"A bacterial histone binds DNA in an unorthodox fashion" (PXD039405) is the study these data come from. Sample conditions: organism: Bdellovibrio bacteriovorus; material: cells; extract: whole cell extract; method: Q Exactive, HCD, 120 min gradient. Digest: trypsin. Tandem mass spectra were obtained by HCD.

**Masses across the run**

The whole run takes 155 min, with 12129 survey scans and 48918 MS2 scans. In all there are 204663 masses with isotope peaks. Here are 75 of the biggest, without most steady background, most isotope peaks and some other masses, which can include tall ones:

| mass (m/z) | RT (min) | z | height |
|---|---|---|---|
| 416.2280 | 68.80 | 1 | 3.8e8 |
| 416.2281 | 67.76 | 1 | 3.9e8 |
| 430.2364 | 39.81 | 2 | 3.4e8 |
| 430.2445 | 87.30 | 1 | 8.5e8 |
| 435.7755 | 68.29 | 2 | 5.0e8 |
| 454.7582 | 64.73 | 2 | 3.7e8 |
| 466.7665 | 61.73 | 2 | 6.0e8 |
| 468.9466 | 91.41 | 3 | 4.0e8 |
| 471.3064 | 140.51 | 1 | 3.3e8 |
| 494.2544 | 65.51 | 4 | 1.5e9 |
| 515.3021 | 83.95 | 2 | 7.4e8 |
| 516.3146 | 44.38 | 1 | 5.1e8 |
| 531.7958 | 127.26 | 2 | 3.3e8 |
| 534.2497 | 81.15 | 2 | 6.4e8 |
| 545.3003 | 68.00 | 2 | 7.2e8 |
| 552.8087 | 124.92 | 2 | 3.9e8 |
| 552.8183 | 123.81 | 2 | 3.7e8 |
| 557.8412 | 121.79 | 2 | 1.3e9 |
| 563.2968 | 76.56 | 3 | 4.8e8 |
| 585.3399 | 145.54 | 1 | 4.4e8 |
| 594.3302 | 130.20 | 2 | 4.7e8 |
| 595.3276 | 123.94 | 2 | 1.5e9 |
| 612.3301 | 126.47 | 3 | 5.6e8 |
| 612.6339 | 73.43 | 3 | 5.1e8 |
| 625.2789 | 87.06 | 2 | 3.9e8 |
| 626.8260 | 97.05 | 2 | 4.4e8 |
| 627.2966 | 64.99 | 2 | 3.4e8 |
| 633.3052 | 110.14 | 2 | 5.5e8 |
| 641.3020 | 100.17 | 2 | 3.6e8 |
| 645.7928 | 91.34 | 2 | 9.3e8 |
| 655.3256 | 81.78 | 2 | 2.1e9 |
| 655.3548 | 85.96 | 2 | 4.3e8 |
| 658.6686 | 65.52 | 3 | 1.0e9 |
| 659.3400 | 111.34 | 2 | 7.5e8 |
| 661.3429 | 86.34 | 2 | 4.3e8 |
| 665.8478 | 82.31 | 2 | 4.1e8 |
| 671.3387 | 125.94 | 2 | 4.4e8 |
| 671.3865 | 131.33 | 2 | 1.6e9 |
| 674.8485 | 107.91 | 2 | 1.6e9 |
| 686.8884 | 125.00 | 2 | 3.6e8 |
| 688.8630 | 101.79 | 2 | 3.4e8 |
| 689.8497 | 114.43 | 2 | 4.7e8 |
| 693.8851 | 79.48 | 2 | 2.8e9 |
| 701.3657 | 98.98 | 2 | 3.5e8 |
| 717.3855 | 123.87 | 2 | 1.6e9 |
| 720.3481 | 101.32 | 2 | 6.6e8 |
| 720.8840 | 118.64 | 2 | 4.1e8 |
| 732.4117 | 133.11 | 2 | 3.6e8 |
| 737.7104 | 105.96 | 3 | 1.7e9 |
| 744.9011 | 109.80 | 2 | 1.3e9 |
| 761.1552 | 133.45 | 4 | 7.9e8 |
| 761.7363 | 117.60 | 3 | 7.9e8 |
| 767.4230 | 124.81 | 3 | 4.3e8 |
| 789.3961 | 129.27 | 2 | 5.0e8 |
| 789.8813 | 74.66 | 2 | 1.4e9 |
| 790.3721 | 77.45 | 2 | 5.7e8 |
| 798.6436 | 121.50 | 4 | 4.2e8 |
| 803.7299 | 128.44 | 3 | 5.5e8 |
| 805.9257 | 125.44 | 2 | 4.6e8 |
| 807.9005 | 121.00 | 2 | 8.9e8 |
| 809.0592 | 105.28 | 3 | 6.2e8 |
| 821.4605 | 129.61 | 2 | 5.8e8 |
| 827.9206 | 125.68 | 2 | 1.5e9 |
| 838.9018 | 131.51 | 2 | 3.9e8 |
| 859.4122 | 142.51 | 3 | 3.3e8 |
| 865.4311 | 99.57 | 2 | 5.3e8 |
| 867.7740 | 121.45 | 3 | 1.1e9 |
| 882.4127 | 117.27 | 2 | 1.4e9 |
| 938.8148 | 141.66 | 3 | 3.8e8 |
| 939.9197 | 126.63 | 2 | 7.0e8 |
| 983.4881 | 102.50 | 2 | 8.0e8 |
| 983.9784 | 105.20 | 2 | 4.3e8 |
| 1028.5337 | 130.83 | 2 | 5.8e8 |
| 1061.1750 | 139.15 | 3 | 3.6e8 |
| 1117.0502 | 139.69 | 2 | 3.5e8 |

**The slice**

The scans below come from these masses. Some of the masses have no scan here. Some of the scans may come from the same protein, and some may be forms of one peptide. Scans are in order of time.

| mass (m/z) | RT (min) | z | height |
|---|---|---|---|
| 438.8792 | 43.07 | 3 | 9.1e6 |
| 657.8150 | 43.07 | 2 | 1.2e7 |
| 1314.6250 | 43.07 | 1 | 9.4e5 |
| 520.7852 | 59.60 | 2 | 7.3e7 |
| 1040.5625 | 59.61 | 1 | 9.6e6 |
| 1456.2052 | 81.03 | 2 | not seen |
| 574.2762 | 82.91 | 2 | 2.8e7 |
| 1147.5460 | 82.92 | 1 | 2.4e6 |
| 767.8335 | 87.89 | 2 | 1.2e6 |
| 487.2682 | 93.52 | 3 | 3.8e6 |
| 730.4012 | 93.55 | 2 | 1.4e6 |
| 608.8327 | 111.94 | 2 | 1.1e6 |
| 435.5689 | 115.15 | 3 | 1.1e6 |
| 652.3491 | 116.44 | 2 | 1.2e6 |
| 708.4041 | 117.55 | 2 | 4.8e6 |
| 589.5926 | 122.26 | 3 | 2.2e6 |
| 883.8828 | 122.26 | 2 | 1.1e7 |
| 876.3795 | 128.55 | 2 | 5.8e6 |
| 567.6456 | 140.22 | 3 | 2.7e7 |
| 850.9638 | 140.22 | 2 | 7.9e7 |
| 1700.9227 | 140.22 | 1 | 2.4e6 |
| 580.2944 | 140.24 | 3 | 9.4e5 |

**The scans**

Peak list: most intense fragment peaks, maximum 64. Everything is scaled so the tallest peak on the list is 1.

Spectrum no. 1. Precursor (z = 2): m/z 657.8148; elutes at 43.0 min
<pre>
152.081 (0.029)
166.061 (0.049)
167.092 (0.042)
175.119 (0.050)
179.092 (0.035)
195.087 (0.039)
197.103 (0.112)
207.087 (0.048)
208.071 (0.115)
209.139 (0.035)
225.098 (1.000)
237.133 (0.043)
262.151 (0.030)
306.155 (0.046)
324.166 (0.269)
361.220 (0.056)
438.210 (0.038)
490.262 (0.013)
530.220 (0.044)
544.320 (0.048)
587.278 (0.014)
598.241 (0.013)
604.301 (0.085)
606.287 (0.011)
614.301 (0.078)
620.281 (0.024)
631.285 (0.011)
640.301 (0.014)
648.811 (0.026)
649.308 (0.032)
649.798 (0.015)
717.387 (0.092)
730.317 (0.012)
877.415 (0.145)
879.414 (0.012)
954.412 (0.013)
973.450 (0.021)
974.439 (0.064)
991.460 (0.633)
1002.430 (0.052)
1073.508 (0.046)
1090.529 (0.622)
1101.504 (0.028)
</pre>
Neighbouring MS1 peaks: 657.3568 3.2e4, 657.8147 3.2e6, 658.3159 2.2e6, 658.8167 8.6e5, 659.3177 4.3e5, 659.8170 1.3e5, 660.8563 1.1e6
Peptide matches:
1. SHVNC[Carbamidomethyl]LNEVSR (confidence 0.99)
Fragment matches:
<pre>
152.081 (0.029) [?]
166.061 (0.049) [?]
167.092 (0.042) [?]
175.119 (0.050) [y1]
179.092 (0.035) [?]
195.087 (0.039) [?]
197.103 (0.112) [a2]
207.087 (0.048) [b2-H2O]
208.071 (0.115) [?]
209.139 (0.035) [internal HV-CO]
225.098 (1.000) [b2]
237.133 (0.043) [internal HV]
262.151 (0.030) [y2]
306.155 (0.046) [b3-H2O]
324.166 (0.269) [b3]
361.220 (0.056) [y3]
438.210 (0.038) [b4]
490.262 (0.013) [y4]
530.220 (0.044) [?]
544.320 (0.048) [?]
587.278 (0.014) [y5-NH3]
598.241 (0.013) [b5]
604.301 (0.085) [y5]
606.287 (0.011) [?]
614.301 (0.078) [y10++]
620.281 (0.024) [?]
631.285 (0.011) [?]
640.301 (0.014) [?]
648.811 (0.026) [prec-H2O++]
649.308 (0.032) [prec-NH3++]
649.798 (0.015) [?]
717.387 (0.092) [y6]
730.317 (0.012) [?]
877.415 (0.145) [y7]
879.414 (0.012) [?]
954.412 (0.013) [b8]
973.450 (0.021) [y8-H2O]
974.439 (0.064) [y8-NH3]
991.460 (0.633) [y8]
1002.430 (0.052) [?]
1073.508 (0.046) [y9-NH3]
1090.529 (0.622) [y9]
1101.504 (0.028) [?]
</pre>

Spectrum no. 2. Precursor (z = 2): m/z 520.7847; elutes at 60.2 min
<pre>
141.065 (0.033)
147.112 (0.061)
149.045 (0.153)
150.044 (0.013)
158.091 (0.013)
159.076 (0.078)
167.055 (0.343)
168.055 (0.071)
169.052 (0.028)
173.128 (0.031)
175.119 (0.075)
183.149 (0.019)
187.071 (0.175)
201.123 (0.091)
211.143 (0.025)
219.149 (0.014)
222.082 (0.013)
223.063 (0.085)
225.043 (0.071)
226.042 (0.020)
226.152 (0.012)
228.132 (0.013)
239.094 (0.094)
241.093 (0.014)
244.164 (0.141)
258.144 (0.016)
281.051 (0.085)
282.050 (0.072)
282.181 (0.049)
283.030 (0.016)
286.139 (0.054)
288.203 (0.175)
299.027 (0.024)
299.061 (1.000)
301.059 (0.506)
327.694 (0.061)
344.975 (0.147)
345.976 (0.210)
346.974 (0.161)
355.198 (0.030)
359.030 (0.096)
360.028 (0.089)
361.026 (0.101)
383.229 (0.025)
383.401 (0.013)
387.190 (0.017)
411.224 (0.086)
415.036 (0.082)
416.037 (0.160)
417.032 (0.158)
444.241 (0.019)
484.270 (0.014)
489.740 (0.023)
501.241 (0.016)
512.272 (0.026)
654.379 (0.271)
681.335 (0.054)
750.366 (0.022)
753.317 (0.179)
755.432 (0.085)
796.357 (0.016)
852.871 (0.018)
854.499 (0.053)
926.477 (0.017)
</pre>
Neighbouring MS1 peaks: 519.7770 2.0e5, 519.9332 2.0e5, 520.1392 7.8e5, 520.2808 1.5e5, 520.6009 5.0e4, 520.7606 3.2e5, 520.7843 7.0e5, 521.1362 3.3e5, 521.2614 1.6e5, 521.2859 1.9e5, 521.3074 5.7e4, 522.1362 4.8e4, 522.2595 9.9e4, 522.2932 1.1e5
Peptide matches:
1. GEVTPLAEPK (confidence 0.99)
Fragment matches:
<pre>
141.065 (0.033) [?]
147.112 (0.061) [y1]
149.045 (0.153) [?]
150.044 (0.013) [?]
158.091 (0.013) [?]
159.076 (0.078) [a2]
167.055 (0.343) [?]
168.055 (0.071) [?]
169.052 (0.028) [?]
173.128 (0.031) [?]
175.119 (0.075) [?]
183.149 (0.019) [?]
187.071 (0.175) [b2]
201.123 (0.091) [?]
211.143 (0.025) [?]
219.149 (0.014) [?]
222.082 (0.013) [?]
223.063 (0.085) [?]
225.043 (0.071) [?]
226.042 (0.020) [?]
226.152 (0.012) [?]
228.132 (0.013) [?]
239.094 (0.094) [?]
241.093 (0.014) [?]
244.164 (0.141) [y2]
258.144 (0.016) [a3]
281.051 (0.085) [?]
282.050 (0.072) [?]
282.181 (0.049) [?]
283.030 (0.016) [?]
286.139 (0.054) [b3]
288.203 (0.175) [?]
299.027 (0.024) [?]
299.061 (1.000) [?]
301.059 (0.506) [?]
327.694 (0.061) [y6++]
344.975 (0.147) [?]
345.976 (0.210) [?]
346.974 (0.161) [?]
355.198 (0.030) [y3-H2O]
359.030 (0.096) [?]
360.028 (0.089) [?]
361.026 (0.101) [?]
383.229 (0.025) [?]
383.401 (0.013) [?]
387.190 (0.017) [b4]
411.224 (0.086) [?]
415.036 (0.082) [?]
416.037 (0.160) [?]
417.032 (0.158) [?]
444.241 (0.019) [y4]
484.270 (0.014) [?]
489.740 (0.023) [?]
501.241 (0.016) [?]
512.272 (0.026) [prec-NH3++]
654.379 (0.271) [y6]
681.335 (0.054) [?]
750.366 (0.022) [?]
753.317 (0.179) [?]
755.432 (0.085) [y7]
796.357 (0.016) [?]
852.871 (0.018) [?]
854.499 (0.053) [y8]
926.477 (0.017) [?]
</pre>

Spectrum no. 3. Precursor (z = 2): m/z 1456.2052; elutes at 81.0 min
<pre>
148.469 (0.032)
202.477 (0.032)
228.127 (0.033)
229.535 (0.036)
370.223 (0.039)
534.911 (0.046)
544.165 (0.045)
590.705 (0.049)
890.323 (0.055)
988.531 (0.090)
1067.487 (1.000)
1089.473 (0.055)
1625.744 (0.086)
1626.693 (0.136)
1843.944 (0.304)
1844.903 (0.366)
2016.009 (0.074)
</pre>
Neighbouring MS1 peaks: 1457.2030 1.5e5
Peptide matches: no reliable match

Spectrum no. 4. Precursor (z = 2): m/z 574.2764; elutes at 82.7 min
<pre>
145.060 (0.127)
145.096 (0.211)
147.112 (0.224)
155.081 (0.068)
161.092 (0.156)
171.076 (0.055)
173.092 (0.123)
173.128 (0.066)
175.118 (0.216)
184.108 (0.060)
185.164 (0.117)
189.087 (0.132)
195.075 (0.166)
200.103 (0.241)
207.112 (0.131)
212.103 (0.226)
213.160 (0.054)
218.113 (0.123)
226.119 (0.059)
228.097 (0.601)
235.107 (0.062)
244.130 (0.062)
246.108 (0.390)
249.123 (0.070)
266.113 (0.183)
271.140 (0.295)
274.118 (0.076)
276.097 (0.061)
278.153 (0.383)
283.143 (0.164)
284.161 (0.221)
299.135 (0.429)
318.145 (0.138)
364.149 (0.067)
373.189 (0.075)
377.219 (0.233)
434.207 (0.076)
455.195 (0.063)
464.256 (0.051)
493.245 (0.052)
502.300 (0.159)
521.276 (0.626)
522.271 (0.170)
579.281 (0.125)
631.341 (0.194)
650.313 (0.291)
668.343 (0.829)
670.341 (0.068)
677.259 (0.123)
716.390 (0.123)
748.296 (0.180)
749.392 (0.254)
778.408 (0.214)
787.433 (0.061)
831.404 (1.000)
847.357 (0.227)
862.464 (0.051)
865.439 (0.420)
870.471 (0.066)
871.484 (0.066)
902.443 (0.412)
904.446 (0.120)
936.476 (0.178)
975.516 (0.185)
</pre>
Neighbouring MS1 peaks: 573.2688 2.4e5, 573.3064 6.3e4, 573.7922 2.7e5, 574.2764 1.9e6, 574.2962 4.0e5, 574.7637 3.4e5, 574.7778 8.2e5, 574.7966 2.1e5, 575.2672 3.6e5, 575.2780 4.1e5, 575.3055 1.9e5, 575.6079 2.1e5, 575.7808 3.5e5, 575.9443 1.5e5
Peptide matches:
1. SGTAYFGSVMK (confidence 0.99)
Fragment matches:
<pre>
145.060 (0.127) [b2]
145.096 (0.211) [internal TA-CO]
147.112 (0.224) [y1]
155.081 (0.068) [internal TA-H2O]
161.092 (0.156) [?]
171.076 (0.055) [?]
173.092 (0.123) [internal TA]
173.128 (0.066) [?]
175.118 (0.216) [?]
184.108 (0.060) [?]
185.164 (0.117) [?]
189.087 (0.132) [?]
195.075 (0.166) [?]
200.103 (0.241) [?]
207.112 (0.131) [internal AY-CO]
212.103 (0.226) [?]
213.160 (0.054) [?]
218.113 (0.123) [a3]
226.119 (0.059) [internal GSV-H2O]
228.097 (0.601) [b3-H2O]
235.107 (0.062) [internal AY]
244.130 (0.062) [internal GSV]
246.108 (0.390) [b3]
249.123 (0.070) [?]
266.113 (0.183) [?]
271.140 (0.295) [?]
274.118 (0.076) [?]
276.097 (0.061) [?]
278.153 (0.383) [y2]
283.143 (0.164) [?]
284.161 (0.221) [?]
299.135 (0.429) [b4-H2O]
318.145 (0.138) [internal SVM]
364.149 (0.067) [?]
373.189 (0.075) [?]
377.219 (0.233) [y3]
434.207 (0.076) [?]
455.195 (0.063) [internal YFGS]
464.256 (0.051) [y4]
493.245 (0.052) [y9-H2O++]
502.300 (0.159) [?]
521.276 (0.626) [y5]
522.271 (0.170) [?]
579.281 (0.125) [?]
631.341 (0.194) [?]
650.313 (0.291) [?]
668.343 (0.829) [y6]
670.341 (0.068) [?]
677.259 (0.123) [?]
716.390 (0.123) [?]
748.296 (0.180) [?]
749.392 (0.254) [?]
778.408 (0.214) [?]
787.433 (0.061) [?]
831.404 (1.000) [y7]
847.357 (0.227) [?]
862.464 (0.051) [?]
865.439 (0.420) [?]
870.471 (0.066) [?]
871.484 (0.066) [?]
902.443 (0.412) [y8]
904.446 (0.120) [?]
936.476 (0.178) [?]
975.516 (0.185) [?]
</pre>

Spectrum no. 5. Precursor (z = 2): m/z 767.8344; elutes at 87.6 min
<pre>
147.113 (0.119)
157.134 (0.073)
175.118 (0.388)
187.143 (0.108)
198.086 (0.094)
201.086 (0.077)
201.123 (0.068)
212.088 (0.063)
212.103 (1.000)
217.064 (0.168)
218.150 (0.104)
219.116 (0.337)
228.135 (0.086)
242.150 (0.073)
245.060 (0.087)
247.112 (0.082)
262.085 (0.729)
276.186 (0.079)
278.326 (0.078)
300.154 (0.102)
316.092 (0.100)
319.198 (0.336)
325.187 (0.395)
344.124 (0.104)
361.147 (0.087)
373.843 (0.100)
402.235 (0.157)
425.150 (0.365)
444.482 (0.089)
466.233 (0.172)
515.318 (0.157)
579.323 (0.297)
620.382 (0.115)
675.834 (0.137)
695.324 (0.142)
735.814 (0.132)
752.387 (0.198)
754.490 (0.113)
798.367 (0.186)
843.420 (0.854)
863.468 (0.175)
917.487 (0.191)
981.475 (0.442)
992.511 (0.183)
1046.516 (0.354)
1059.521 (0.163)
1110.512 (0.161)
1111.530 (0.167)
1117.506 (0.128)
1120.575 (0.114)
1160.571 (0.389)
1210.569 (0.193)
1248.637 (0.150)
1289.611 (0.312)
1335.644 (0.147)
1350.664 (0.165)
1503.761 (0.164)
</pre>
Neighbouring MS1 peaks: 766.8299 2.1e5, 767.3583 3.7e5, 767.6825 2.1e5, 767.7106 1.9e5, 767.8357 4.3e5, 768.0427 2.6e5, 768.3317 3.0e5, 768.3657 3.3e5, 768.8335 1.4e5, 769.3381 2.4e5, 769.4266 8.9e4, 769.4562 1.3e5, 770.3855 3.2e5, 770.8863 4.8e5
Peptide matches:
1. M[Oxidation]NYEC[Carbamidomethyl]EILM[Oxidation]TAK (confidence 0.99)
Fragment matches:
<pre>
147.113 (0.119) [y1]
157.134 (0.073) [?]
175.118 (0.388) [?]
187.143 (0.108) [?]
198.086 (0.094) [b2-CH4SO]
201.086 (0.077) [?]
201.123 (0.068) [y2-NH3]
212.088 (0.063) [?]
212.103 (1.000) [?]
217.064 (0.168) [?]
218.150 (0.104) [y2]
219.116 (0.337) [?]
228.135 (0.086) [?]
242.150 (0.073) [?]
245.060 (0.087) [b2-NH3]
247.112 (0.082) [?]
262.085 (0.729) [b2]
276.186 (0.079) [?]
278.326 (0.078) [?]
300.154 (0.102) [?]
316.092 (0.100) [?]
319.198 (0.336) [y3]
325.187 (0.395) [?]
344.124 (0.104) [?]
361.147 (0.087) [?]
373.843 (0.100) [?]
402.235 (0.157) [y4-CH4SO]
425.150 (0.365) [b3]
444.482 (0.089) [?]
466.233 (0.172) [y4]
515.318 (0.157) [y5-CH4SO]
579.323 (0.297) [y5]
620.382 (0.115) [?]
675.834 (0.137) [?]
695.324 (0.142) [?]
735.814 (0.132) [?]
752.387 (0.198) [?]
754.490 (0.113) [?]
798.367 (0.186) [?]
843.420 (0.854) [?]
863.468 (0.175) [?]
917.487 (0.191) [?]
981.475 (0.442) [y8]
992.511 (0.183) [?]
1046.516 (0.354) [y9-CH4SO]
1059.521 (0.163) [?]
1110.512 (0.161) [y9]
1111.530 (0.167) [?]
1117.506 (0.128) [?]
1120.575 (0.114) [?]
1160.571 (0.389) [?]
1210.569 (0.193) [?]
1248.637 (0.150) [?]
1289.611 (0.312) [?]
1335.644 (0.147) [?]
1350.664 (0.165) [?]
1503.761 (0.164) [?]
</pre>

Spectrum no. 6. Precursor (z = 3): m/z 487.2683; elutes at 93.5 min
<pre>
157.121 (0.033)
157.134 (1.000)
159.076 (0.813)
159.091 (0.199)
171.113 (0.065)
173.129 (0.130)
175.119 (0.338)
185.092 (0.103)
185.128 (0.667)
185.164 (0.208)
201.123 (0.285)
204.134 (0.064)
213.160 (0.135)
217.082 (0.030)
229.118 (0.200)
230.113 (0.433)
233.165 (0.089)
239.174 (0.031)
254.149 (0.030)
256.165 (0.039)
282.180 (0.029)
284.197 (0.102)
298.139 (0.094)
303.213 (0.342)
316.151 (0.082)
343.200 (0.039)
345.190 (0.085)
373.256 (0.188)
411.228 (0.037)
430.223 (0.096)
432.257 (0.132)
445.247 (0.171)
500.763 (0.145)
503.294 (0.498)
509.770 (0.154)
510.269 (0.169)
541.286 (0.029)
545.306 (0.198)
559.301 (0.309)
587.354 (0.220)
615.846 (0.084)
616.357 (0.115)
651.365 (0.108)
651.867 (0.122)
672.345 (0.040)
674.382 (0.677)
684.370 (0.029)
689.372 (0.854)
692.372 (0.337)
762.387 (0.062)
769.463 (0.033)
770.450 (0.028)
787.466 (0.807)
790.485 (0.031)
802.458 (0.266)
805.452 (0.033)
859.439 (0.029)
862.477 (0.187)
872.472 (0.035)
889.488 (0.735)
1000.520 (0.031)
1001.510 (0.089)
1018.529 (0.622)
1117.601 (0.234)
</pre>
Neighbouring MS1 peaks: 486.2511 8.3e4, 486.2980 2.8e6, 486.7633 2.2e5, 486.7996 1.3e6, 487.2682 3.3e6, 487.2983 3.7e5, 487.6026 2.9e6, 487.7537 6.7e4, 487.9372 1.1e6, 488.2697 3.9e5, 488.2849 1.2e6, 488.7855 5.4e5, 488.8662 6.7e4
Peptide matches:
1. SAALVESLWAEKR (confidence 0.99)
Fragment matches:
<pre>
157.121 (0.033) [?]
157.134 (1.000) [?]
159.076 (0.813) [b2]
159.091 (0.199) [Imm-W]
171.113 (0.065) [?]
173.129 (0.130) [internal SL-CO]
175.119 (0.338) [y1]
185.092 (0.103) [?]
185.128 (0.667) [?]
185.164 (0.208) [internal LV-CO]
201.123 (0.285) [internal SL]
204.134 (0.064) [?]
213.160 (0.135) [internal LV]
217.082 (0.030) [internal ES]
229.118 (0.200) [internal VE]
230.113 (0.433) [b3]
233.165 (0.089) [?]
239.174 (0.031) [?]
254.149 (0.030) [?]
256.165 (0.039) [internal AAL]
282.180 (0.029) [?]
284.197 (0.102) [internal ALV]
298.139 (0.094) [internal VES-H2O]
303.213 (0.342) [y2]
316.151 (0.082) [internal VES]
343.200 (0.039) [b4]
345.190 (0.085) [y5++]
373.256 (0.188) [?]
411.228 (0.037) [?]
430.223 (0.096) [?]
432.257 (0.132) [y3]
445.247 (0.171) [y7++]
500.763 (0.145) [y8-H2O++]
503.294 (0.498) [y4]
509.770 (0.154) [y8++]
510.269 (0.169) [y8++ M+1]
541.286 (0.029) [?]
545.306 (0.198) [?]
559.301 (0.309) [y9++]
587.354 (0.220) [?]
615.846 (0.084) [y10++]
616.357 (0.115) [?]
651.365 (0.108) [y11++]
651.867 (0.122) [y11++ M+1]
672.345 (0.040) [y5-NH3]
674.382 (0.677) [?]
684.370 (0.029) [?]
689.372 (0.854) [y5]
692.372 (0.337) [?]
762.387 (0.062) [?]
769.463 (0.033) [?]
770.450 (0.028) [?]
787.466 (0.807) [?]
790.485 (0.031) [?]
802.458 (0.266) [y6]
805.452 (0.033) [?]
859.439 (0.029) [?]
862.477 (0.187) [?]
872.472 (0.035) [?]
889.488 (0.735) [y7]
1000.520 (0.031) [y8-H2O]
1001.510 (0.089) [y8-NH3]
1018.529 (0.622) [y8]
1117.601 (0.234) [y9]
</pre>
Likely co-fragmented peptide: AILSVDVVR (2+, m/z 486.30): b2 185.128, y3 373.256, y5 587.354, y6 674.382, y7 787.466

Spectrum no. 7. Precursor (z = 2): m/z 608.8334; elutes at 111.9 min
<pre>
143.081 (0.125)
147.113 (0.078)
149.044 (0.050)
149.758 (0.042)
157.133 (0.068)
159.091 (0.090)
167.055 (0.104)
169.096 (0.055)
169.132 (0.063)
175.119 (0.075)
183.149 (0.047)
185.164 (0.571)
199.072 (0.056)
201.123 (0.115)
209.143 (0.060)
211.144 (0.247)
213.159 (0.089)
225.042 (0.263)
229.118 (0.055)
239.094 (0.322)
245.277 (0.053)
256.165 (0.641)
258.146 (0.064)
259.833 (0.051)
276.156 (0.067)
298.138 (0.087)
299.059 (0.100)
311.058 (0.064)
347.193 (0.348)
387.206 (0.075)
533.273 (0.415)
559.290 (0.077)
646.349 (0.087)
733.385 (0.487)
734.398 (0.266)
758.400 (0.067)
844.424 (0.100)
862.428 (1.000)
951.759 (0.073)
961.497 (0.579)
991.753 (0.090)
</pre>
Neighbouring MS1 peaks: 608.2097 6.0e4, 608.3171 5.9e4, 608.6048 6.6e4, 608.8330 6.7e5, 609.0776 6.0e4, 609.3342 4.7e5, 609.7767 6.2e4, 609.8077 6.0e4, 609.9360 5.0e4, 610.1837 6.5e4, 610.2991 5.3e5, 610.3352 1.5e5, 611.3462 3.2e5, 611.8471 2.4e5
Peptide matches:
1. AALVESLWAEK (confidence 0.99)
Fragment matches:
<pre>
143.081 (0.125) [b2]
147.113 (0.078) [y1]
149.044 (0.050) [?]
149.758 (0.042) [?]
157.133 (0.068) [?]
159.091 (0.090) [Imm-W]
167.055 (0.104) [?]
169.096 (0.055) [?]
169.132 (0.063) [?]
175.119 (0.075) [?]
183.149 (0.047) [?]
185.164 (0.571) [internal LV-CO]
199.072 (0.056) [?]
201.123 (0.115) [internal SL]
209.143 (0.060) [?]
211.144 (0.247) [?]
213.159 (0.089) [internal LV]
225.042 (0.263) [?]
229.118 (0.055) [internal VE]
239.094 (0.322) [?]
245.277 (0.053) [?]
256.165 (0.641) [b3]
258.146 (0.064) [y2-H2O]
259.833 (0.051) [?]
276.156 (0.067) [y2]
298.138 (0.087) [?]
299.059 (0.100) [?]
311.058 (0.064) [?]
347.193 (0.348) [y3]
387.206 (0.075) [?]
533.273 (0.415) [y4]
559.290 (0.077) [?]
646.349 (0.087) [y5]
733.385 (0.487) [y6]
734.398 (0.266) [?]
758.400 (0.067) [?]
844.424 (0.100) [y7-H2O]
862.428 (1.000) [y7]
951.759 (0.073) [?]
961.497 (0.579) [y8]
991.753 (0.090) [?]
</pre>

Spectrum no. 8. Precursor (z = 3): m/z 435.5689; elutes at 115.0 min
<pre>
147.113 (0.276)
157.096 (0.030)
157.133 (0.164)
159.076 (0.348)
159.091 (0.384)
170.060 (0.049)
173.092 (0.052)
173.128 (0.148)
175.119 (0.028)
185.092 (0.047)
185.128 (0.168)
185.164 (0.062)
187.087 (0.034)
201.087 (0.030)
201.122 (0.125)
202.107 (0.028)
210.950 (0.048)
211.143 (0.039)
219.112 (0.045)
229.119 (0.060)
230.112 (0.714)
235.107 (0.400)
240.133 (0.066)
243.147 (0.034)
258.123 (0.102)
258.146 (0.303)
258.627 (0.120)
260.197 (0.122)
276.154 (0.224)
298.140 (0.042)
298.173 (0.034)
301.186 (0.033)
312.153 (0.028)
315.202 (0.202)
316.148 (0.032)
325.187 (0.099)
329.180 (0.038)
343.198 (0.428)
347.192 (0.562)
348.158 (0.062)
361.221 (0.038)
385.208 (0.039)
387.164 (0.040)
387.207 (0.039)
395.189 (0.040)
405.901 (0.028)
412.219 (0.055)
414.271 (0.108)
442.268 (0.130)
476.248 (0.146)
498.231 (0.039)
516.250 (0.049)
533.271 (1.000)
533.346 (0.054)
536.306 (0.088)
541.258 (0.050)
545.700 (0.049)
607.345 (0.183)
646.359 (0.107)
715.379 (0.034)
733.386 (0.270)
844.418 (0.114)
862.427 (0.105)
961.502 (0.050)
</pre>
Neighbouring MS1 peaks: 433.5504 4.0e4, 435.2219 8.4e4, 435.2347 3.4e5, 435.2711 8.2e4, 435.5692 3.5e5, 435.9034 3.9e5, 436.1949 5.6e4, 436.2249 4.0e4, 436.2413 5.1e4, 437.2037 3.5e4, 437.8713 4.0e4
Peptide matches:
1. SAALVESLWAEK as its M+1 isotope (confidence 0.99)
Fragment matches:
<pre>
147.113 (0.276) [y1]
157.096 (0.030) [?]
157.133 (0.164) [internal AL-CO]
159.076 (0.348) [b2]
159.091 (0.384) [Imm-W]
170.060 (0.049) [?]
173.092 (0.052) [internal AE-CO]
173.128 (0.148) [internal SL-CO]
175.119 (0.028) [?]
185.092 (0.047) [?]
185.128 (0.168) [internal AL]
185.164 (0.062) [?]
187.087 (0.034) [?]
201.087 (0.030) [internal AE]
201.122 (0.125) [internal SL]
202.107 (0.028) [?]
210.950 (0.048) [?]
211.143 (0.039) [?]
219.112 (0.045) [?]
229.119 (0.060) [internal VE]
230.112 (0.714) [b3]
235.107 (0.400) [?]
240.133 (0.066) [?]
243.147 (0.034) [?]
258.123 (0.102) [internal WA]
258.146 (0.303) [y2-H2O]
258.627 (0.120) [y4-NH3++]
260.197 (0.122) [?]
276.154 (0.224) [y2]
298.140 (0.042) [internal VES-H2O]
298.173 (0.034) [?]
301.186 (0.033) [?]
312.153 (0.028) [?]
315.202 (0.202) [a4]
316.148 (0.032) [internal VES]
325.187 (0.099) [b4-H2O]
329.180 (0.038) [y3-H2O]
343.198 (0.428) [b4]
347.192 (0.562) [y3]
348.158 (0.062) [?]
361.221 (0.038) [?]
385.208 (0.039) [?]
387.164 (0.040) [internal WAE]
387.207 (0.039) [?]
395.189 (0.040) [?]
405.901 (0.028) [?]
412.219 (0.055) [?]
414.271 (0.108) [a5]
442.268 (0.130) [b5]
476.248 (0.146) [?]
498.231 (0.039) [?]
516.250 (0.049) [y4-NH3]
533.271 (1.000) [y4]
533.346 (0.054) [?]
536.306 (0.088) [?]
541.258 (0.050) [?]
545.700 (0.049) [?]
607.345 (0.183) [?]
646.359 (0.107) [y5]
715.379 (0.034) [y6-H2O]
733.386 (0.270) [y6]
844.418 (0.114) [y7-H2O]
862.427 (0.105) [y7]
961.502 (0.050) [y8]
</pre>

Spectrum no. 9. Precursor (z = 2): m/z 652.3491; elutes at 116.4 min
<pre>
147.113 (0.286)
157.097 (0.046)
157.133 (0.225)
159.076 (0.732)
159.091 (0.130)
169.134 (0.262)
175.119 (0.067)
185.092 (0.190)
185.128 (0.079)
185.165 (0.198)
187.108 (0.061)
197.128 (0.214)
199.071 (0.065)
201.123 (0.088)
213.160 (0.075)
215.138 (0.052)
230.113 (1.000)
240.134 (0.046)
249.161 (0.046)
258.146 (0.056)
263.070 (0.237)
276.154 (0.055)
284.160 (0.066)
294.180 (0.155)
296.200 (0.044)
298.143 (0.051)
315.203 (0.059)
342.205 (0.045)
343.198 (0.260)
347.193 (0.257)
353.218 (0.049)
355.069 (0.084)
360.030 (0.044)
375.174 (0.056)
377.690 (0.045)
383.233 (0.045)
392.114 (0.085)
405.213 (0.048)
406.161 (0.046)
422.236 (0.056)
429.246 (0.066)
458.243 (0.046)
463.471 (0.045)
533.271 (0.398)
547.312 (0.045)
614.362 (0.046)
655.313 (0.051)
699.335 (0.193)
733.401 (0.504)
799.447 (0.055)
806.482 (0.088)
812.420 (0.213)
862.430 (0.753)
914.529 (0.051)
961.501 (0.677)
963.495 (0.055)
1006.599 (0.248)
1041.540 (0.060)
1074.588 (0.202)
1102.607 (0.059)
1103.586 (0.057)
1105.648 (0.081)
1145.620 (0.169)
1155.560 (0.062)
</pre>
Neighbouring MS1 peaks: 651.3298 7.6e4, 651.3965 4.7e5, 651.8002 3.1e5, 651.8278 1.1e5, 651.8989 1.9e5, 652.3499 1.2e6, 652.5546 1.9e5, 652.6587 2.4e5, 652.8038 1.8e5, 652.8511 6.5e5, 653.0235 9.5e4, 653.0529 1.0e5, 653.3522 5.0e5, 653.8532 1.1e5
Against scan 7, the neutral mass is about 87.03 Da heavier. Shared peaks include scan 7's y1, y2, y3, y4, y7 and y8. Shifted by that mass: scan 7's b2 to 230.113 (b3 here), b3 to 343.198 (b4 here).
Peptide matches:
1. SAALVESLWAEK (confidence 0.99)
Fragment matches:
<pre>
147.113 (0.286) [y1]
157.097 (0.046) [?]
157.133 (0.225) [internal AL-CO]
159.076 (0.732) [b2]
159.091 (0.130) [Imm-W]
169.134 (0.262) [?]
175.119 (0.067) [?]
185.092 (0.190) [?]
185.128 (0.079) [internal AL]
185.165 (0.198) [internal LV-CO]
187.108 (0.061) [?]
197.128 (0.214) [?]
199.071 (0.065) [?]
201.123 (0.088) [internal SL]
213.160 (0.075) [internal LV]
215.138 (0.052) [?]
230.113 (1.000) [b3]
240.134 (0.046) [?]
249.161 (0.046) [?]
258.146 (0.056) [y2-H2O]
263.070 (0.237) [?]
276.154 (0.055) [y2]
284.160 (0.066) [?]
294.180 (0.155) [?]
296.200 (0.044) [?]
298.143 (0.051) [?]
315.203 (0.059) [a4]
342.205 (0.045) [internal LVE]
343.198 (0.260) [b4]
347.193 (0.257) [y3]
353.218 (0.049) [?]
355.069 (0.084) [?]
360.030 (0.044) [?]
375.174 (0.056) [?]
377.690 (0.045) [?]
383.233 (0.045) [?]
392.114 (0.085) [?]
405.213 (0.048) [?]
406.161 (0.046) [?]
422.236 (0.056) [?]
429.246 (0.066) [?]
458.243 (0.046) [internal SLWA]
463.471 (0.045) [?]
533.271 (0.398) [y4]
547.312 (0.045) [?]
614.362 (0.046) [?]
655.313 (0.051) [?]
699.335 (0.193) [?]
733.401 (0.504) [?]
799.447 (0.055) [?]
806.482 (0.088) [?]
812.420 (0.213) [?]
862.430 (0.753) [y7]
914.529 (0.051) [?]
961.501 (0.677) [y8]
963.495 (0.055) [?]
1006.599 (0.248) [?]
1041.540 (0.060) [?]
1074.588 (0.202) [y9]
1102.607 (0.059) [?]
1103.586 (0.057) [?]
1105.648 (0.081) [?]
1145.620 (0.169) [y10]
1155.560 (0.062) [?]
</pre>
Likely co-fragmented peptide: M[Oxidation]DEVIFEEFK (2+, m/z 651.80): b2 263.070, y2 294.180, b3 392.114, y5 699.335, y6 812.420, y9 1155.560

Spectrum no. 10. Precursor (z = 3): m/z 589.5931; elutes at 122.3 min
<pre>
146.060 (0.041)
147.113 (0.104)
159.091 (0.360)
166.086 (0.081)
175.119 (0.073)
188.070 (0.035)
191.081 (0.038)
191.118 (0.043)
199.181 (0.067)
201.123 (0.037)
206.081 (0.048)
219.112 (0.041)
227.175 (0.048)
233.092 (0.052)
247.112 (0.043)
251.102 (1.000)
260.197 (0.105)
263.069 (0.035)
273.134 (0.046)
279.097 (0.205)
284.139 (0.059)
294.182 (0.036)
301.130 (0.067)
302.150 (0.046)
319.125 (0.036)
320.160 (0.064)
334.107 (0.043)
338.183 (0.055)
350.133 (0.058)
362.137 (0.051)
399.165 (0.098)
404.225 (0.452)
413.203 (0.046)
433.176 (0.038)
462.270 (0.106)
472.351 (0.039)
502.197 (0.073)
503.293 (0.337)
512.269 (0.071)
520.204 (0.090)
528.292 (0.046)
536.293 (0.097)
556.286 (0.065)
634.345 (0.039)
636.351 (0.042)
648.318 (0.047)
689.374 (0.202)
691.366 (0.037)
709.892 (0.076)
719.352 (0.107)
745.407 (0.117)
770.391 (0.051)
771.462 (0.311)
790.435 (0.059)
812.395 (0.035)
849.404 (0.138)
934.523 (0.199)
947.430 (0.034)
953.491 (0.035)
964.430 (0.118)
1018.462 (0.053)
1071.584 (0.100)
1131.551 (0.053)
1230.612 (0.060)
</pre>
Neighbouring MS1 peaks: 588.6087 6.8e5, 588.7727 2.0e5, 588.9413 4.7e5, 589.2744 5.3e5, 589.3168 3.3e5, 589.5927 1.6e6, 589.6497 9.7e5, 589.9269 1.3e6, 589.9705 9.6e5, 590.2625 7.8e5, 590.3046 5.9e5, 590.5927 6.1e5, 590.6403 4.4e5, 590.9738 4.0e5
Peptide matches:
1. VM[Oxidation]DASPWDC[Carbamidomethyl]WVGTAR (confidence 0.99)
Fragment matches:
<pre>
146.060 (0.041) [?]
147.113 (0.104) [?]
159.091 (0.360) [Imm-W]
166.086 (0.081) [?]
175.119 (0.073) [y1]
188.070 (0.035) [?]
191.081 (0.038) [?]
191.118 (0.043) [?]
199.181 (0.067) [?]
201.123 (0.037) [?]
206.081 (0.048) [?]
219.112 (0.041) [?]
227.175 (0.048) [?]
233.092 (0.052) [?]
247.112 (0.043) [b2]
251.102 (1.000) [?]
260.197 (0.105) [?]
263.069 (0.035) [?]
273.134 (0.046) [?]
279.097 (0.205) [?]
284.139 (0.059) [?]
294.182 (0.036) [?]
301.130 (0.067) [?]
302.150 (0.046) [?]
319.125 (0.036) [?]
320.160 (0.064) [?]
334.107 (0.043) [internal M[Oxidation]DA]
338.183 (0.055) [?]
350.133 (0.058) [?]
362.137 (0.051) [b3]
399.165 (0.098) [internal PWD]
404.225 (0.452) [y4]
413.203 (0.046) [?]
433.176 (0.038) [b4]
462.270 (0.106) [?]
472.351 (0.039) [?]
502.197 (0.073) [b5-H2O]
503.293 (0.337) [y5]
512.269 (0.071) [?]
520.204 (0.090) [b5]
528.292 (0.046) [?]
536.293 (0.097) [?]
556.286 (0.065) [?]
634.345 (0.039) [?]
636.351 (0.042) [?]
648.318 (0.047) [?]
689.374 (0.202) [y6]
691.366 (0.037) [?]
709.892 (0.076) [?]
719.352 (0.107) [?]
745.407 (0.117) [?]
770.391 (0.051) [?]
771.462 (0.311) [?]
790.435 (0.059) [?]
812.395 (0.035) [?]
849.404 (0.138) [y7]
934.523 (0.199) [?]
947.430 (0.034) [?]
953.491 (0.035) [?]
964.430 (0.118) [y8]
1018.462 (0.053) [?]
1071.584 (0.100) [?]
1131.551 (0.053) [?]
1230.612 (0.060) [?]
</pre>
Likely co-fragmented peptide: DYAFTVHYPSDLVLK (3+, m/z 589.97): y1 147.113, y2 260.197, b2 279.097, b3 350.133, y4 472.351, y7 771.462, y8 934.523, y9 1071.584

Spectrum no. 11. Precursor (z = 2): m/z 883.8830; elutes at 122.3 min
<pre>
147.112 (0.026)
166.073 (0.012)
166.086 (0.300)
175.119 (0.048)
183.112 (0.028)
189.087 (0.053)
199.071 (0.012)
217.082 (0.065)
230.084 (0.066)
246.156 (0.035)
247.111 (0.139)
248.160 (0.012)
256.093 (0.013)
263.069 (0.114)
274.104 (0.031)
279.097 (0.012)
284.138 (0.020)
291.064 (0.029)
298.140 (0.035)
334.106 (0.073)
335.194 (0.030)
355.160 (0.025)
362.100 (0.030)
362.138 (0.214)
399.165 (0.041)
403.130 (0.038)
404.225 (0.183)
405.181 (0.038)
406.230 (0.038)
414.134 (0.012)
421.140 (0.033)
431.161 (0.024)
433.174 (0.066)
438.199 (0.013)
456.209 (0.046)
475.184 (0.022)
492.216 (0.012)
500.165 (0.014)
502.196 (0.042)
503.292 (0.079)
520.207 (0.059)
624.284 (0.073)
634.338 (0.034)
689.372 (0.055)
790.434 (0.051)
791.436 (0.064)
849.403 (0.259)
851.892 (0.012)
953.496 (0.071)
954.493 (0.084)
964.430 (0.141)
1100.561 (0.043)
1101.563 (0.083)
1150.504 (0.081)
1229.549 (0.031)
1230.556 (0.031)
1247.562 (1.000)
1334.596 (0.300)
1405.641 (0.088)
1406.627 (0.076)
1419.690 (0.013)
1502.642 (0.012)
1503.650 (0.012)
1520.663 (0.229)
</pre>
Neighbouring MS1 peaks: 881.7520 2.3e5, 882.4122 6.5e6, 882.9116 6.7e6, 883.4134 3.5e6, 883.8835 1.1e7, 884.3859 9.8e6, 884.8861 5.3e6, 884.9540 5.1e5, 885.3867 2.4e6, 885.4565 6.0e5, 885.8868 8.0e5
The same neutral mass as scan 10, at another charge and at about the same time. The peaks in common include that scan's b4, b5, y1, y4, y5, y6, y7 and y8.
Peptide matches:
1. VM[Oxidation]DASPWDC[Carbamidomethyl]WVGTAR (confidence 0.99)
Fragment matches:
<pre>
147.112 (0.026) [?]
166.073 (0.012) [?]
166.086 (0.300) [?]
175.119 (0.048) [y1]
183.112 (0.028) [b2-CH4SO]
189.087 (0.053) [?]
199.071 (0.012) [?]
217.082 (0.065) [?]
230.084 (0.066) [?]
246.156 (0.035) [y2]
247.111 (0.139) [b2]
248.160 (0.012) [?]
256.093 (0.013) [internal DAS-H2O]
263.069 (0.114) [internal M[Oxidation]D]
274.104 (0.031) [internal DAS]
279.097 (0.012) [?]
284.138 (0.020) [internal PW]
291.064 (0.029) [?]
298.140 (0.035) [b3-CH4SO]
334.106 (0.073) [internal M[Oxidation]DA]
335.194 (0.030) [?]
355.160 (0.025) [?]
362.100 (0.030) [?]
362.138 (0.214) [b3]
399.165 (0.041) [internal PWD]
403.130 (0.038) [?]
404.225 (0.183) [y4]
405.181 (0.038) [a4]
406.230 (0.038) [?]
414.134 (0.012) [?]
421.140 (0.033) [internal M[Oxidation]DAS]
431.161 (0.024) [?]
433.174 (0.066) [b4]
438.199 (0.013) [?]
456.209 (0.046) [b5-CH4SO]
475.184 (0.022) [?]
492.216 (0.012) [a5]
500.165 (0.014) [?]
502.196 (0.042) [b5-H2O]
503.292 (0.079) [y5]
520.207 (0.059) [b5]
624.284 (0.073) [y10++]
634.338 (0.034) [?]
689.372 (0.055) [y6]
790.434 (0.051) [?]
791.436 (0.064) [?]
849.403 (0.259) [y7]
851.892 (0.012) [?]
953.496 (0.071) [?]
954.493 (0.084) [?]
964.430 (0.141) [y8]
1100.561 (0.043) [?]
1101.563 (0.083) [?]
1150.504 (0.081) [y9]
1229.549 (0.031) [y10-H2O]
1230.556 (0.031) [y10-H2O M+1]
1247.562 (1.000) [y10]
1334.596 (0.300) [y11]
1405.641 (0.088) [y12]
1406.627 (0.076) [?]
1419.690 (0.013) [?]
1502.642 (0.012) [y13-H2O]
1503.650 (0.012) [y13-H2O M+1]
1520.663 (0.229) [y13]
</pre>
Likely co-fragmented peptide: SEEGNFFYGVEVASTK (2+, m/z 882.41): y1 147.112, b2 217.082, y2 248.160, y3 335.194, y4 406.230, y6 634.338, y8 790.434, y9 953.496, y10 1100.561

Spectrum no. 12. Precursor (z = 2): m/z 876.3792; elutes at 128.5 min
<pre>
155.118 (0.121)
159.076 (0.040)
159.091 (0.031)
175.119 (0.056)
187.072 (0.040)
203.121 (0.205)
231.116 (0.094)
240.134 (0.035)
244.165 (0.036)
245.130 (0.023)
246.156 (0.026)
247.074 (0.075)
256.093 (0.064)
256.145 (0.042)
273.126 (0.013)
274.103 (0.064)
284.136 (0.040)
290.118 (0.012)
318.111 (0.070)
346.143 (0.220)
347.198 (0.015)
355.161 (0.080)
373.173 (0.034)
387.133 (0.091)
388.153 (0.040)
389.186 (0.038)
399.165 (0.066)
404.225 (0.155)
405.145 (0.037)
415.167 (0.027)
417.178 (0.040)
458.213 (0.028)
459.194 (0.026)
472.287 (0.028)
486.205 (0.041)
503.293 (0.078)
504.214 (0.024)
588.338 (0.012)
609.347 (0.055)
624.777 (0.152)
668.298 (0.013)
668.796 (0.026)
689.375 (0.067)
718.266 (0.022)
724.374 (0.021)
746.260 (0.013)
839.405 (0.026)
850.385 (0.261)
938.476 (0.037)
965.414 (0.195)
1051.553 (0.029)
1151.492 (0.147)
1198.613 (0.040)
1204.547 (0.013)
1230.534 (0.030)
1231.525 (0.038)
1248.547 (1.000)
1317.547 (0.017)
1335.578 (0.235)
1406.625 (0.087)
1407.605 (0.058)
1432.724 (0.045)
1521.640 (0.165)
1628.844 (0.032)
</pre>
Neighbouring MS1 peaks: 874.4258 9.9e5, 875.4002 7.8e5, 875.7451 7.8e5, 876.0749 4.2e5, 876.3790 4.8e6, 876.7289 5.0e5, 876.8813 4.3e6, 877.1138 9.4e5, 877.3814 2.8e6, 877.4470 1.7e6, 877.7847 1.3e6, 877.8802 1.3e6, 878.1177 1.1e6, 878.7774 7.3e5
Peptide matches: no confident match

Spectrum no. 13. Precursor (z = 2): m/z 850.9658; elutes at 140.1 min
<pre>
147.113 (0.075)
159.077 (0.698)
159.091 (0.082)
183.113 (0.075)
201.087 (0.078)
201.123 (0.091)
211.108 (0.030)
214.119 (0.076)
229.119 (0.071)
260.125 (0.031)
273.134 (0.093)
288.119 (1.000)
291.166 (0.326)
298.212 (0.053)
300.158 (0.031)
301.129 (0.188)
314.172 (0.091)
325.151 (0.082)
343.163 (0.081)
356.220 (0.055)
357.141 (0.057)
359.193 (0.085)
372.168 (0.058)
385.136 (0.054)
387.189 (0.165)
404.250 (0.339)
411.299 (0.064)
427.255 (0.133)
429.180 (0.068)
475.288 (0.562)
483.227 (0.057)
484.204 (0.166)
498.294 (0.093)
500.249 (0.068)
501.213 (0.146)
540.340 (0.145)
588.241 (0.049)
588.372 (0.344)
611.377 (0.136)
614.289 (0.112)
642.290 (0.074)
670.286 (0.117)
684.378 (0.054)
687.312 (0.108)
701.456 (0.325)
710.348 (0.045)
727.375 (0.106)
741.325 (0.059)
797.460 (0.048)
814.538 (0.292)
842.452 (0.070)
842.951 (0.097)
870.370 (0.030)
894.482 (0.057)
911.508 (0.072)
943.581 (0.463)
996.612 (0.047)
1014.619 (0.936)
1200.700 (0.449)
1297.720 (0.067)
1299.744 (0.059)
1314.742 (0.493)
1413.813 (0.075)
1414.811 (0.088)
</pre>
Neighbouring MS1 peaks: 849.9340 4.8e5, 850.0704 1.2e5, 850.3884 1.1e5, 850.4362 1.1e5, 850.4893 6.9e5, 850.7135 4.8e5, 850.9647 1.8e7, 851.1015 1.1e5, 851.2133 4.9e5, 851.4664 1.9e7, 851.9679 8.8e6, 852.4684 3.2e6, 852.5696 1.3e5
Peptide matches:
1. SAEVNWAEIIIALGSK (confidence 0.99)
Fragment matches:
<pre>
147.113 (0.075) [y1]
159.077 (0.698) [b2]
159.091 (0.082) [Imm-W]
183.113 (0.075) [?]
201.087 (0.078) [internal AE]
201.123 (0.091) [internal EV-CO]
211.108 (0.030) [internal EV-H2O]
214.119 (0.076) [internal VN]
229.119 (0.071) [internal EV]
260.125 (0.031) [a3]
273.134 (0.093) [internal NW-CO]
288.119 (1.000) [b3]
291.166 (0.326) [y3]
298.212 (0.053) [internal IIA]
300.158 (0.031) [internal AEV]
301.129 (0.188) [internal NW]
314.172 (0.091) [internal AEI]
325.151 (0.082) [internal EVN-H2O]
343.163 (0.081) [internal EVN]
356.220 (0.055) [internal EII]
357.141 (0.057) [?]
359.193 (0.085) [a4]
372.168 (0.058) [internal NWA]
385.136 (0.054) [?]
387.189 (0.165) [b4]
404.250 (0.339) [y4]
411.299 (0.064) [internal IIIA]
427.255 (0.133) [internal AEII]
429.180 (0.068) [?]
475.288 (0.562) [y5]
483.227 (0.057) [?]
484.204 (0.166) [b5-NH3]
498.294 (0.093) [?]
500.249 (0.068) [internal WAEI]
501.213 (0.146) [?]
540.340 (0.145) [?]
588.241 (0.049) [?]
588.372 (0.344) [y6]
611.377 (0.136) [?]
614.289 (0.112) [?]
642.290 (0.074) [?]
670.286 (0.117) [b6-NH3]
684.378 (0.054) [?]
687.312 (0.108) [b6]
701.456 (0.325) [y7]
710.348 (0.045) [?]
727.375 (0.106) [?]
741.325 (0.059) [b7-NH3]
797.460 (0.048) [?]
814.538 (0.292) [y8]
842.452 (0.070) [prec-NH3++]
842.951 (0.097) [prec-NH3++ M+1]
870.370 (0.030) [b8-NH3]
894.482 (0.057) [?]
911.508 (0.072) [?]
943.581 (0.463) [y9]
996.612 (0.047) [y10-H2O]
1014.619 (0.936) [y10]
1200.700 (0.449) [y11]
1297.720 (0.067) [y12-NH3]
1299.744 (0.059) [?]
1314.742 (0.493) [y12]
1413.813 (0.075) [y13]
1414.811 (0.088) [y13 M+1]
</pre>

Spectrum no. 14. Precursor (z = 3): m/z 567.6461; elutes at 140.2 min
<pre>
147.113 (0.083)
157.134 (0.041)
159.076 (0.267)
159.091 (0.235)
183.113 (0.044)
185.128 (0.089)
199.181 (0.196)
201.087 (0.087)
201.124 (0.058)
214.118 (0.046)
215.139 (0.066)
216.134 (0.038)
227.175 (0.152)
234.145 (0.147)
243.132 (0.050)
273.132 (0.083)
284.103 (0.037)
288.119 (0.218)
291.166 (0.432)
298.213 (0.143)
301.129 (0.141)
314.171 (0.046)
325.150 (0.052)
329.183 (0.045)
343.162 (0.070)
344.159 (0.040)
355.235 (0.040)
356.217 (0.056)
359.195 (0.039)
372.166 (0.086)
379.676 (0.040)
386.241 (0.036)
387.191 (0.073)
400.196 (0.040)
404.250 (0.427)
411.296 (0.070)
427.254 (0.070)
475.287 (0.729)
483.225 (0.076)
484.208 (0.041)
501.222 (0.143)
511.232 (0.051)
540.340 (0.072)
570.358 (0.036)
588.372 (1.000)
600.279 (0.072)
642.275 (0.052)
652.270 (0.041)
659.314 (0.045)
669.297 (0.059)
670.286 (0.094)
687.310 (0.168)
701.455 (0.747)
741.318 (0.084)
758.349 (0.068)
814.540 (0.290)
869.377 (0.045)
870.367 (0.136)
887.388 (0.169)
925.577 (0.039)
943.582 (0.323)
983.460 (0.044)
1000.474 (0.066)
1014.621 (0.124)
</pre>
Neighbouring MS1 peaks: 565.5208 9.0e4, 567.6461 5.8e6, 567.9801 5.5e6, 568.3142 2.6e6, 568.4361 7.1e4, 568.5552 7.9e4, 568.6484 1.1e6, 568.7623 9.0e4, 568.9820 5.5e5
Same neutral mass as scan 13, at another charge and at about the same time. Recurring here: that scan's y3, y4, y5, y6, y7, y8, y9 and y10.
Peptide matches:
1. SAEVNWAEIIIALGSK (confidence 0.99)
Fragment matches:
<pre>
147.113 (0.083) [y1]
157.134 (0.041) [internal IA-CO]
159.076 (0.267) [b2]
159.091 (0.235) [Imm-W]
183.113 (0.044) [?]
185.128 (0.089) [internal IA]
199.181 (0.196) [internal II-CO]
201.087 (0.087) [internal AE]
201.124 (0.058) [?]
214.118 (0.046) [internal VN]
215.139 (0.066) [internal EI-CO]
216.134 (0.038) [y2-H2O]
227.175 (0.152) [internal II]
234.145 (0.147) [y2]
243.132 (0.050) [internal EI]
273.132 (0.083) [internal NW-CO]
284.103 (0.037) [?]
288.119 (0.218) [b3]
291.166 (0.432) [y3]
298.213 (0.143) [internal IIA]
301.129 (0.141) [internal NW]
314.171 (0.046) [internal AEI]
325.150 (0.052) [internal EVN-H2O]
329.183 (0.045) [internal ALGS]
343.162 (0.070) [internal EVN]
344.159 (0.040) [?]
355.235 (0.040) [internal IALG]
356.217 (0.056) [internal EII]
359.195 (0.039) [a4]
372.166 (0.086) [internal NWA]
379.676 (0.040) [?]
386.241 (0.036) [y4-H2O]
387.191 (0.073) [b4]
400.196 (0.040) [internal VNW]
404.250 (0.427) [y4]
411.296 (0.070) [internal IIIA]
427.254 (0.070) [internal AEII]
475.287 (0.729) [y5]
483.225 (0.076) [b5-H2O]
484.208 (0.041) [b5-NH3]
501.222 (0.143) [?]
511.232 (0.051) [?]
540.340 (0.072) [?]
570.358 (0.036) [y6-H2O]
588.372 (1.000) [y6]
600.279 (0.072) [?]
642.275 (0.052) [?]
652.270 (0.041) [?]
659.314 (0.045) [a6]
669.297 (0.059) [b6-H2O]
670.286 (0.094) [b6-NH3]
687.310 (0.168) [b6]
701.455 (0.747) [y7]
741.318 (0.084) [b7-NH3]
758.349 (0.068) [b7]
814.540 (0.290) [y8]
869.377 (0.045) [b8-H2O]
870.367 (0.136) [b8-NH3]
887.388 (0.169) [b8]
925.577 (0.039) [y9-H2O]
943.582 (0.323) [y9]
983.460 (0.044) [?]
1000.474 (0.066) [b9]
1014.621 (0.124) [y10]
</pre>

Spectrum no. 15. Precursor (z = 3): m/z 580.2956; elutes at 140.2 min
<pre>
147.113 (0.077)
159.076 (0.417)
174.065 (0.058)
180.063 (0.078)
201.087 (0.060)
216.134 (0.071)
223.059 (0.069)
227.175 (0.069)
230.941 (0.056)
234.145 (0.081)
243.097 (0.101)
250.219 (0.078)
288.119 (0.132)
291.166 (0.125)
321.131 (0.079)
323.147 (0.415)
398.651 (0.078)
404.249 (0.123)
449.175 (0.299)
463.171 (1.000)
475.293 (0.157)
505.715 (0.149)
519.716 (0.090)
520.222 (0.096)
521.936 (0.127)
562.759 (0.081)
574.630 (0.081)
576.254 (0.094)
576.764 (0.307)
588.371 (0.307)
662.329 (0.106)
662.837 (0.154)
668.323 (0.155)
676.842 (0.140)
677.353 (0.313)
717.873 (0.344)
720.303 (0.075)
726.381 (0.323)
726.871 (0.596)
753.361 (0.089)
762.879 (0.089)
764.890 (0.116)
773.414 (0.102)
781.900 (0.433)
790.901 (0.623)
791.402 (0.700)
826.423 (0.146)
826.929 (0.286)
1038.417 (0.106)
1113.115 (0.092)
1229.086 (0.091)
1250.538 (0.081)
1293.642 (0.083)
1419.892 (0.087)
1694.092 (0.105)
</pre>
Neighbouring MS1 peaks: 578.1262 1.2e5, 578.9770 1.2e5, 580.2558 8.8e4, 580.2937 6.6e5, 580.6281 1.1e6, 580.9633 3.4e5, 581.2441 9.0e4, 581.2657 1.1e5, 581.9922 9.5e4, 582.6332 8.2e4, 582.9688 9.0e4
Against scan 13, the neutral mass is about 37.95 Da heavier. The peaks in common include that scan's b2, b3, y1, y3, y4 and y6.
Peptide matches:
1. SAEVNWAEIIIALGSK, carrying a calcium ion in place of two protons (+37.947 Da) at an undetermined site (confidence 0.90)
Fragment matches:
<pre>
147.113 (0.077) [y1]
159.076 (0.417) [b2]
174.065 (0.058) [?]
180.063 (0.078) [?]
201.087 (0.060) [?]
216.134 (0.071) [y2-H2O]
223.059 (0.069) [?]
227.175 (0.069) [?]
230.941 (0.056) [?]
234.145 (0.081) [y2]
243.097 (0.101) [?]
250.219 (0.078) [?]
288.119 (0.132) [b3]
291.166 (0.125) [y3]
321.131 (0.079) [?]
323.147 (0.415) [?]
398.651 (0.078) [?]
404.249 (0.123) [y4]
449.175 (0.299) [?]
463.171 (1.000) [?]
475.293 (0.157) [?]
505.715 (0.149) [?]
519.716 (0.090) [?]
520.222 (0.096) [?]
521.936 (0.127) [?]
562.759 (0.081) [?]
574.630 (0.081) [?]
576.254 (0.094) [?]
576.764 (0.307) [?]
588.371 (0.307) [y6]
662.329 (0.106) [?]
662.837 (0.154) [?]
668.323 (0.155) [?]
676.842 (0.140) [y12++]
677.353 (0.313) [?]
717.873 (0.344) [y13-NH3++]
720.303 (0.075) [?]
726.381 (0.323) [y13++]
726.871 (0.596) [?]
753.361 (0.089) [?]
762.879 (0.089) [?]
764.890 (0.116) [?]
773.414 (0.102) [?]
781.900 (0.433) [y14-H2O++]
790.901 (0.623) [y14++]
791.402 (0.700) [y14++ M+1]
826.423 (0.146) [y15++]
826.929 (0.286) [y15++ M+1]
1038.417 (0.106) [b9]
1113.115 (0.092) [?]
1229.086 (0.091) [?]
1250.538 (0.081) [?]
1293.642 (0.083) [?]
1419.892 (0.087) [?]
1694.092 (0.105) [?]
</pre>

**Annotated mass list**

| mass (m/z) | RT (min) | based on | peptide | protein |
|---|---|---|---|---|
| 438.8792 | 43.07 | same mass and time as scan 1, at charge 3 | SHVNC[Carbamidomethyl]LNEVSR | N-acetyltransferase domain-containing protein (Q6MKD4) |
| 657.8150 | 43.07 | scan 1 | SHVNC[Carbamidomethyl]LNEVSR | N-acetyltransferase domain-containing protein (Q6MKD4) |
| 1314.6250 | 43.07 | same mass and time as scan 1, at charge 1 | SHVNC[Carbamidomethyl]LNEVSR | N-acetyltransferase domain-containing protein (Q6MKD4) |
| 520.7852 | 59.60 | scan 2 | GEVTPLAEPK | N-acetyltransferase domain-containing protein (Q6MKD4) |
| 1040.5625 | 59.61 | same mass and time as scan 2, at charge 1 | GEVTPLAEPK | N-acetyltransferase domain-containing protein (Q6MKD4) |
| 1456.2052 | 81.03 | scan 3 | no label | - |
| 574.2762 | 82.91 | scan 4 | SGTAYFGSVMK | N-acetyltransferase domain-containing protein (Q6MKD4) |
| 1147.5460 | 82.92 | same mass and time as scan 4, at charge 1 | SGTAYFGSVMK | N-acetyltransferase domain-containing protein (Q6MKD4) |
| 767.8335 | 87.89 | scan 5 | M[Oxidation]NYEC[Carbamidomethyl]EILM[Oxidation]TAK | N-acetyltransferase domain-containing protein (Q6MKD4) |
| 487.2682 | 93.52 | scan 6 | SAALVESLWAEKR | N-acetyltransferase domain-containing protein (Q6MKD4) |
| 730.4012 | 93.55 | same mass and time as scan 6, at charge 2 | SAALVESLWAEKR | N-acetyltransferase domain-containing protein (Q6MKD4) |
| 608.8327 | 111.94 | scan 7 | AALVESLWAEK | N-acetyltransferase domain-containing protein (Q6MKD4) |
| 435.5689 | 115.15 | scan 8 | SAALVESLWAEK as its M+1 isotope | N-acetyltransferase domain-containing protein (Q6MKD4) |
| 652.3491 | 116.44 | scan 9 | SAALVESLWAEK | N-acetyltransferase domain-containing protein (Q6MKD4) |
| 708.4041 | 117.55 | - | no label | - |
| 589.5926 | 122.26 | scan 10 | VM[Oxidation]DASPWDC[Carbamidomethyl]WVGTAR | N-acetyltransferase domain-containing protein (Q6MKD4) |
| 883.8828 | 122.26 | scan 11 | VM[Oxidation]DASPWDC[Carbamidomethyl]WVGTAR | N-acetyltransferase domain-containing protein (Q6MKD4) |
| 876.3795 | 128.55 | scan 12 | no label | - |
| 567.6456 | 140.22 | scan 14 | SAEVNWAEIIIALGSK | N-acetyltransferase domain-containing protein (Q6MKD4) |
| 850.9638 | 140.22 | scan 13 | SAEVNWAEIIIALGSK | N-acetyltransferase domain-containing protein (Q6MKD4) |
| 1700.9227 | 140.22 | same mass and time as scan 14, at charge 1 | SAEVNWAEIIIALGSK | N-acetyltransferase domain-containing protein (Q6MKD4) |
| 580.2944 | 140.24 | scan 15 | SAEVNWAEIIIALGSK plus a calcium ion in place of two protons (+37.947 Da), site not determined | N-acetyltransferase domain-containing protein (Q6MKD4) |

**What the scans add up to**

- Scans 1, 2, 4, 5, 6, 7, 8, 9, 10, 11, 13, 14 and 15: 9 peptides of N-acetyltransferase domain-containing protein (Bd2465, Q6MKD4). These scans cover residues 121-151 and 163-219 of its 225 residues.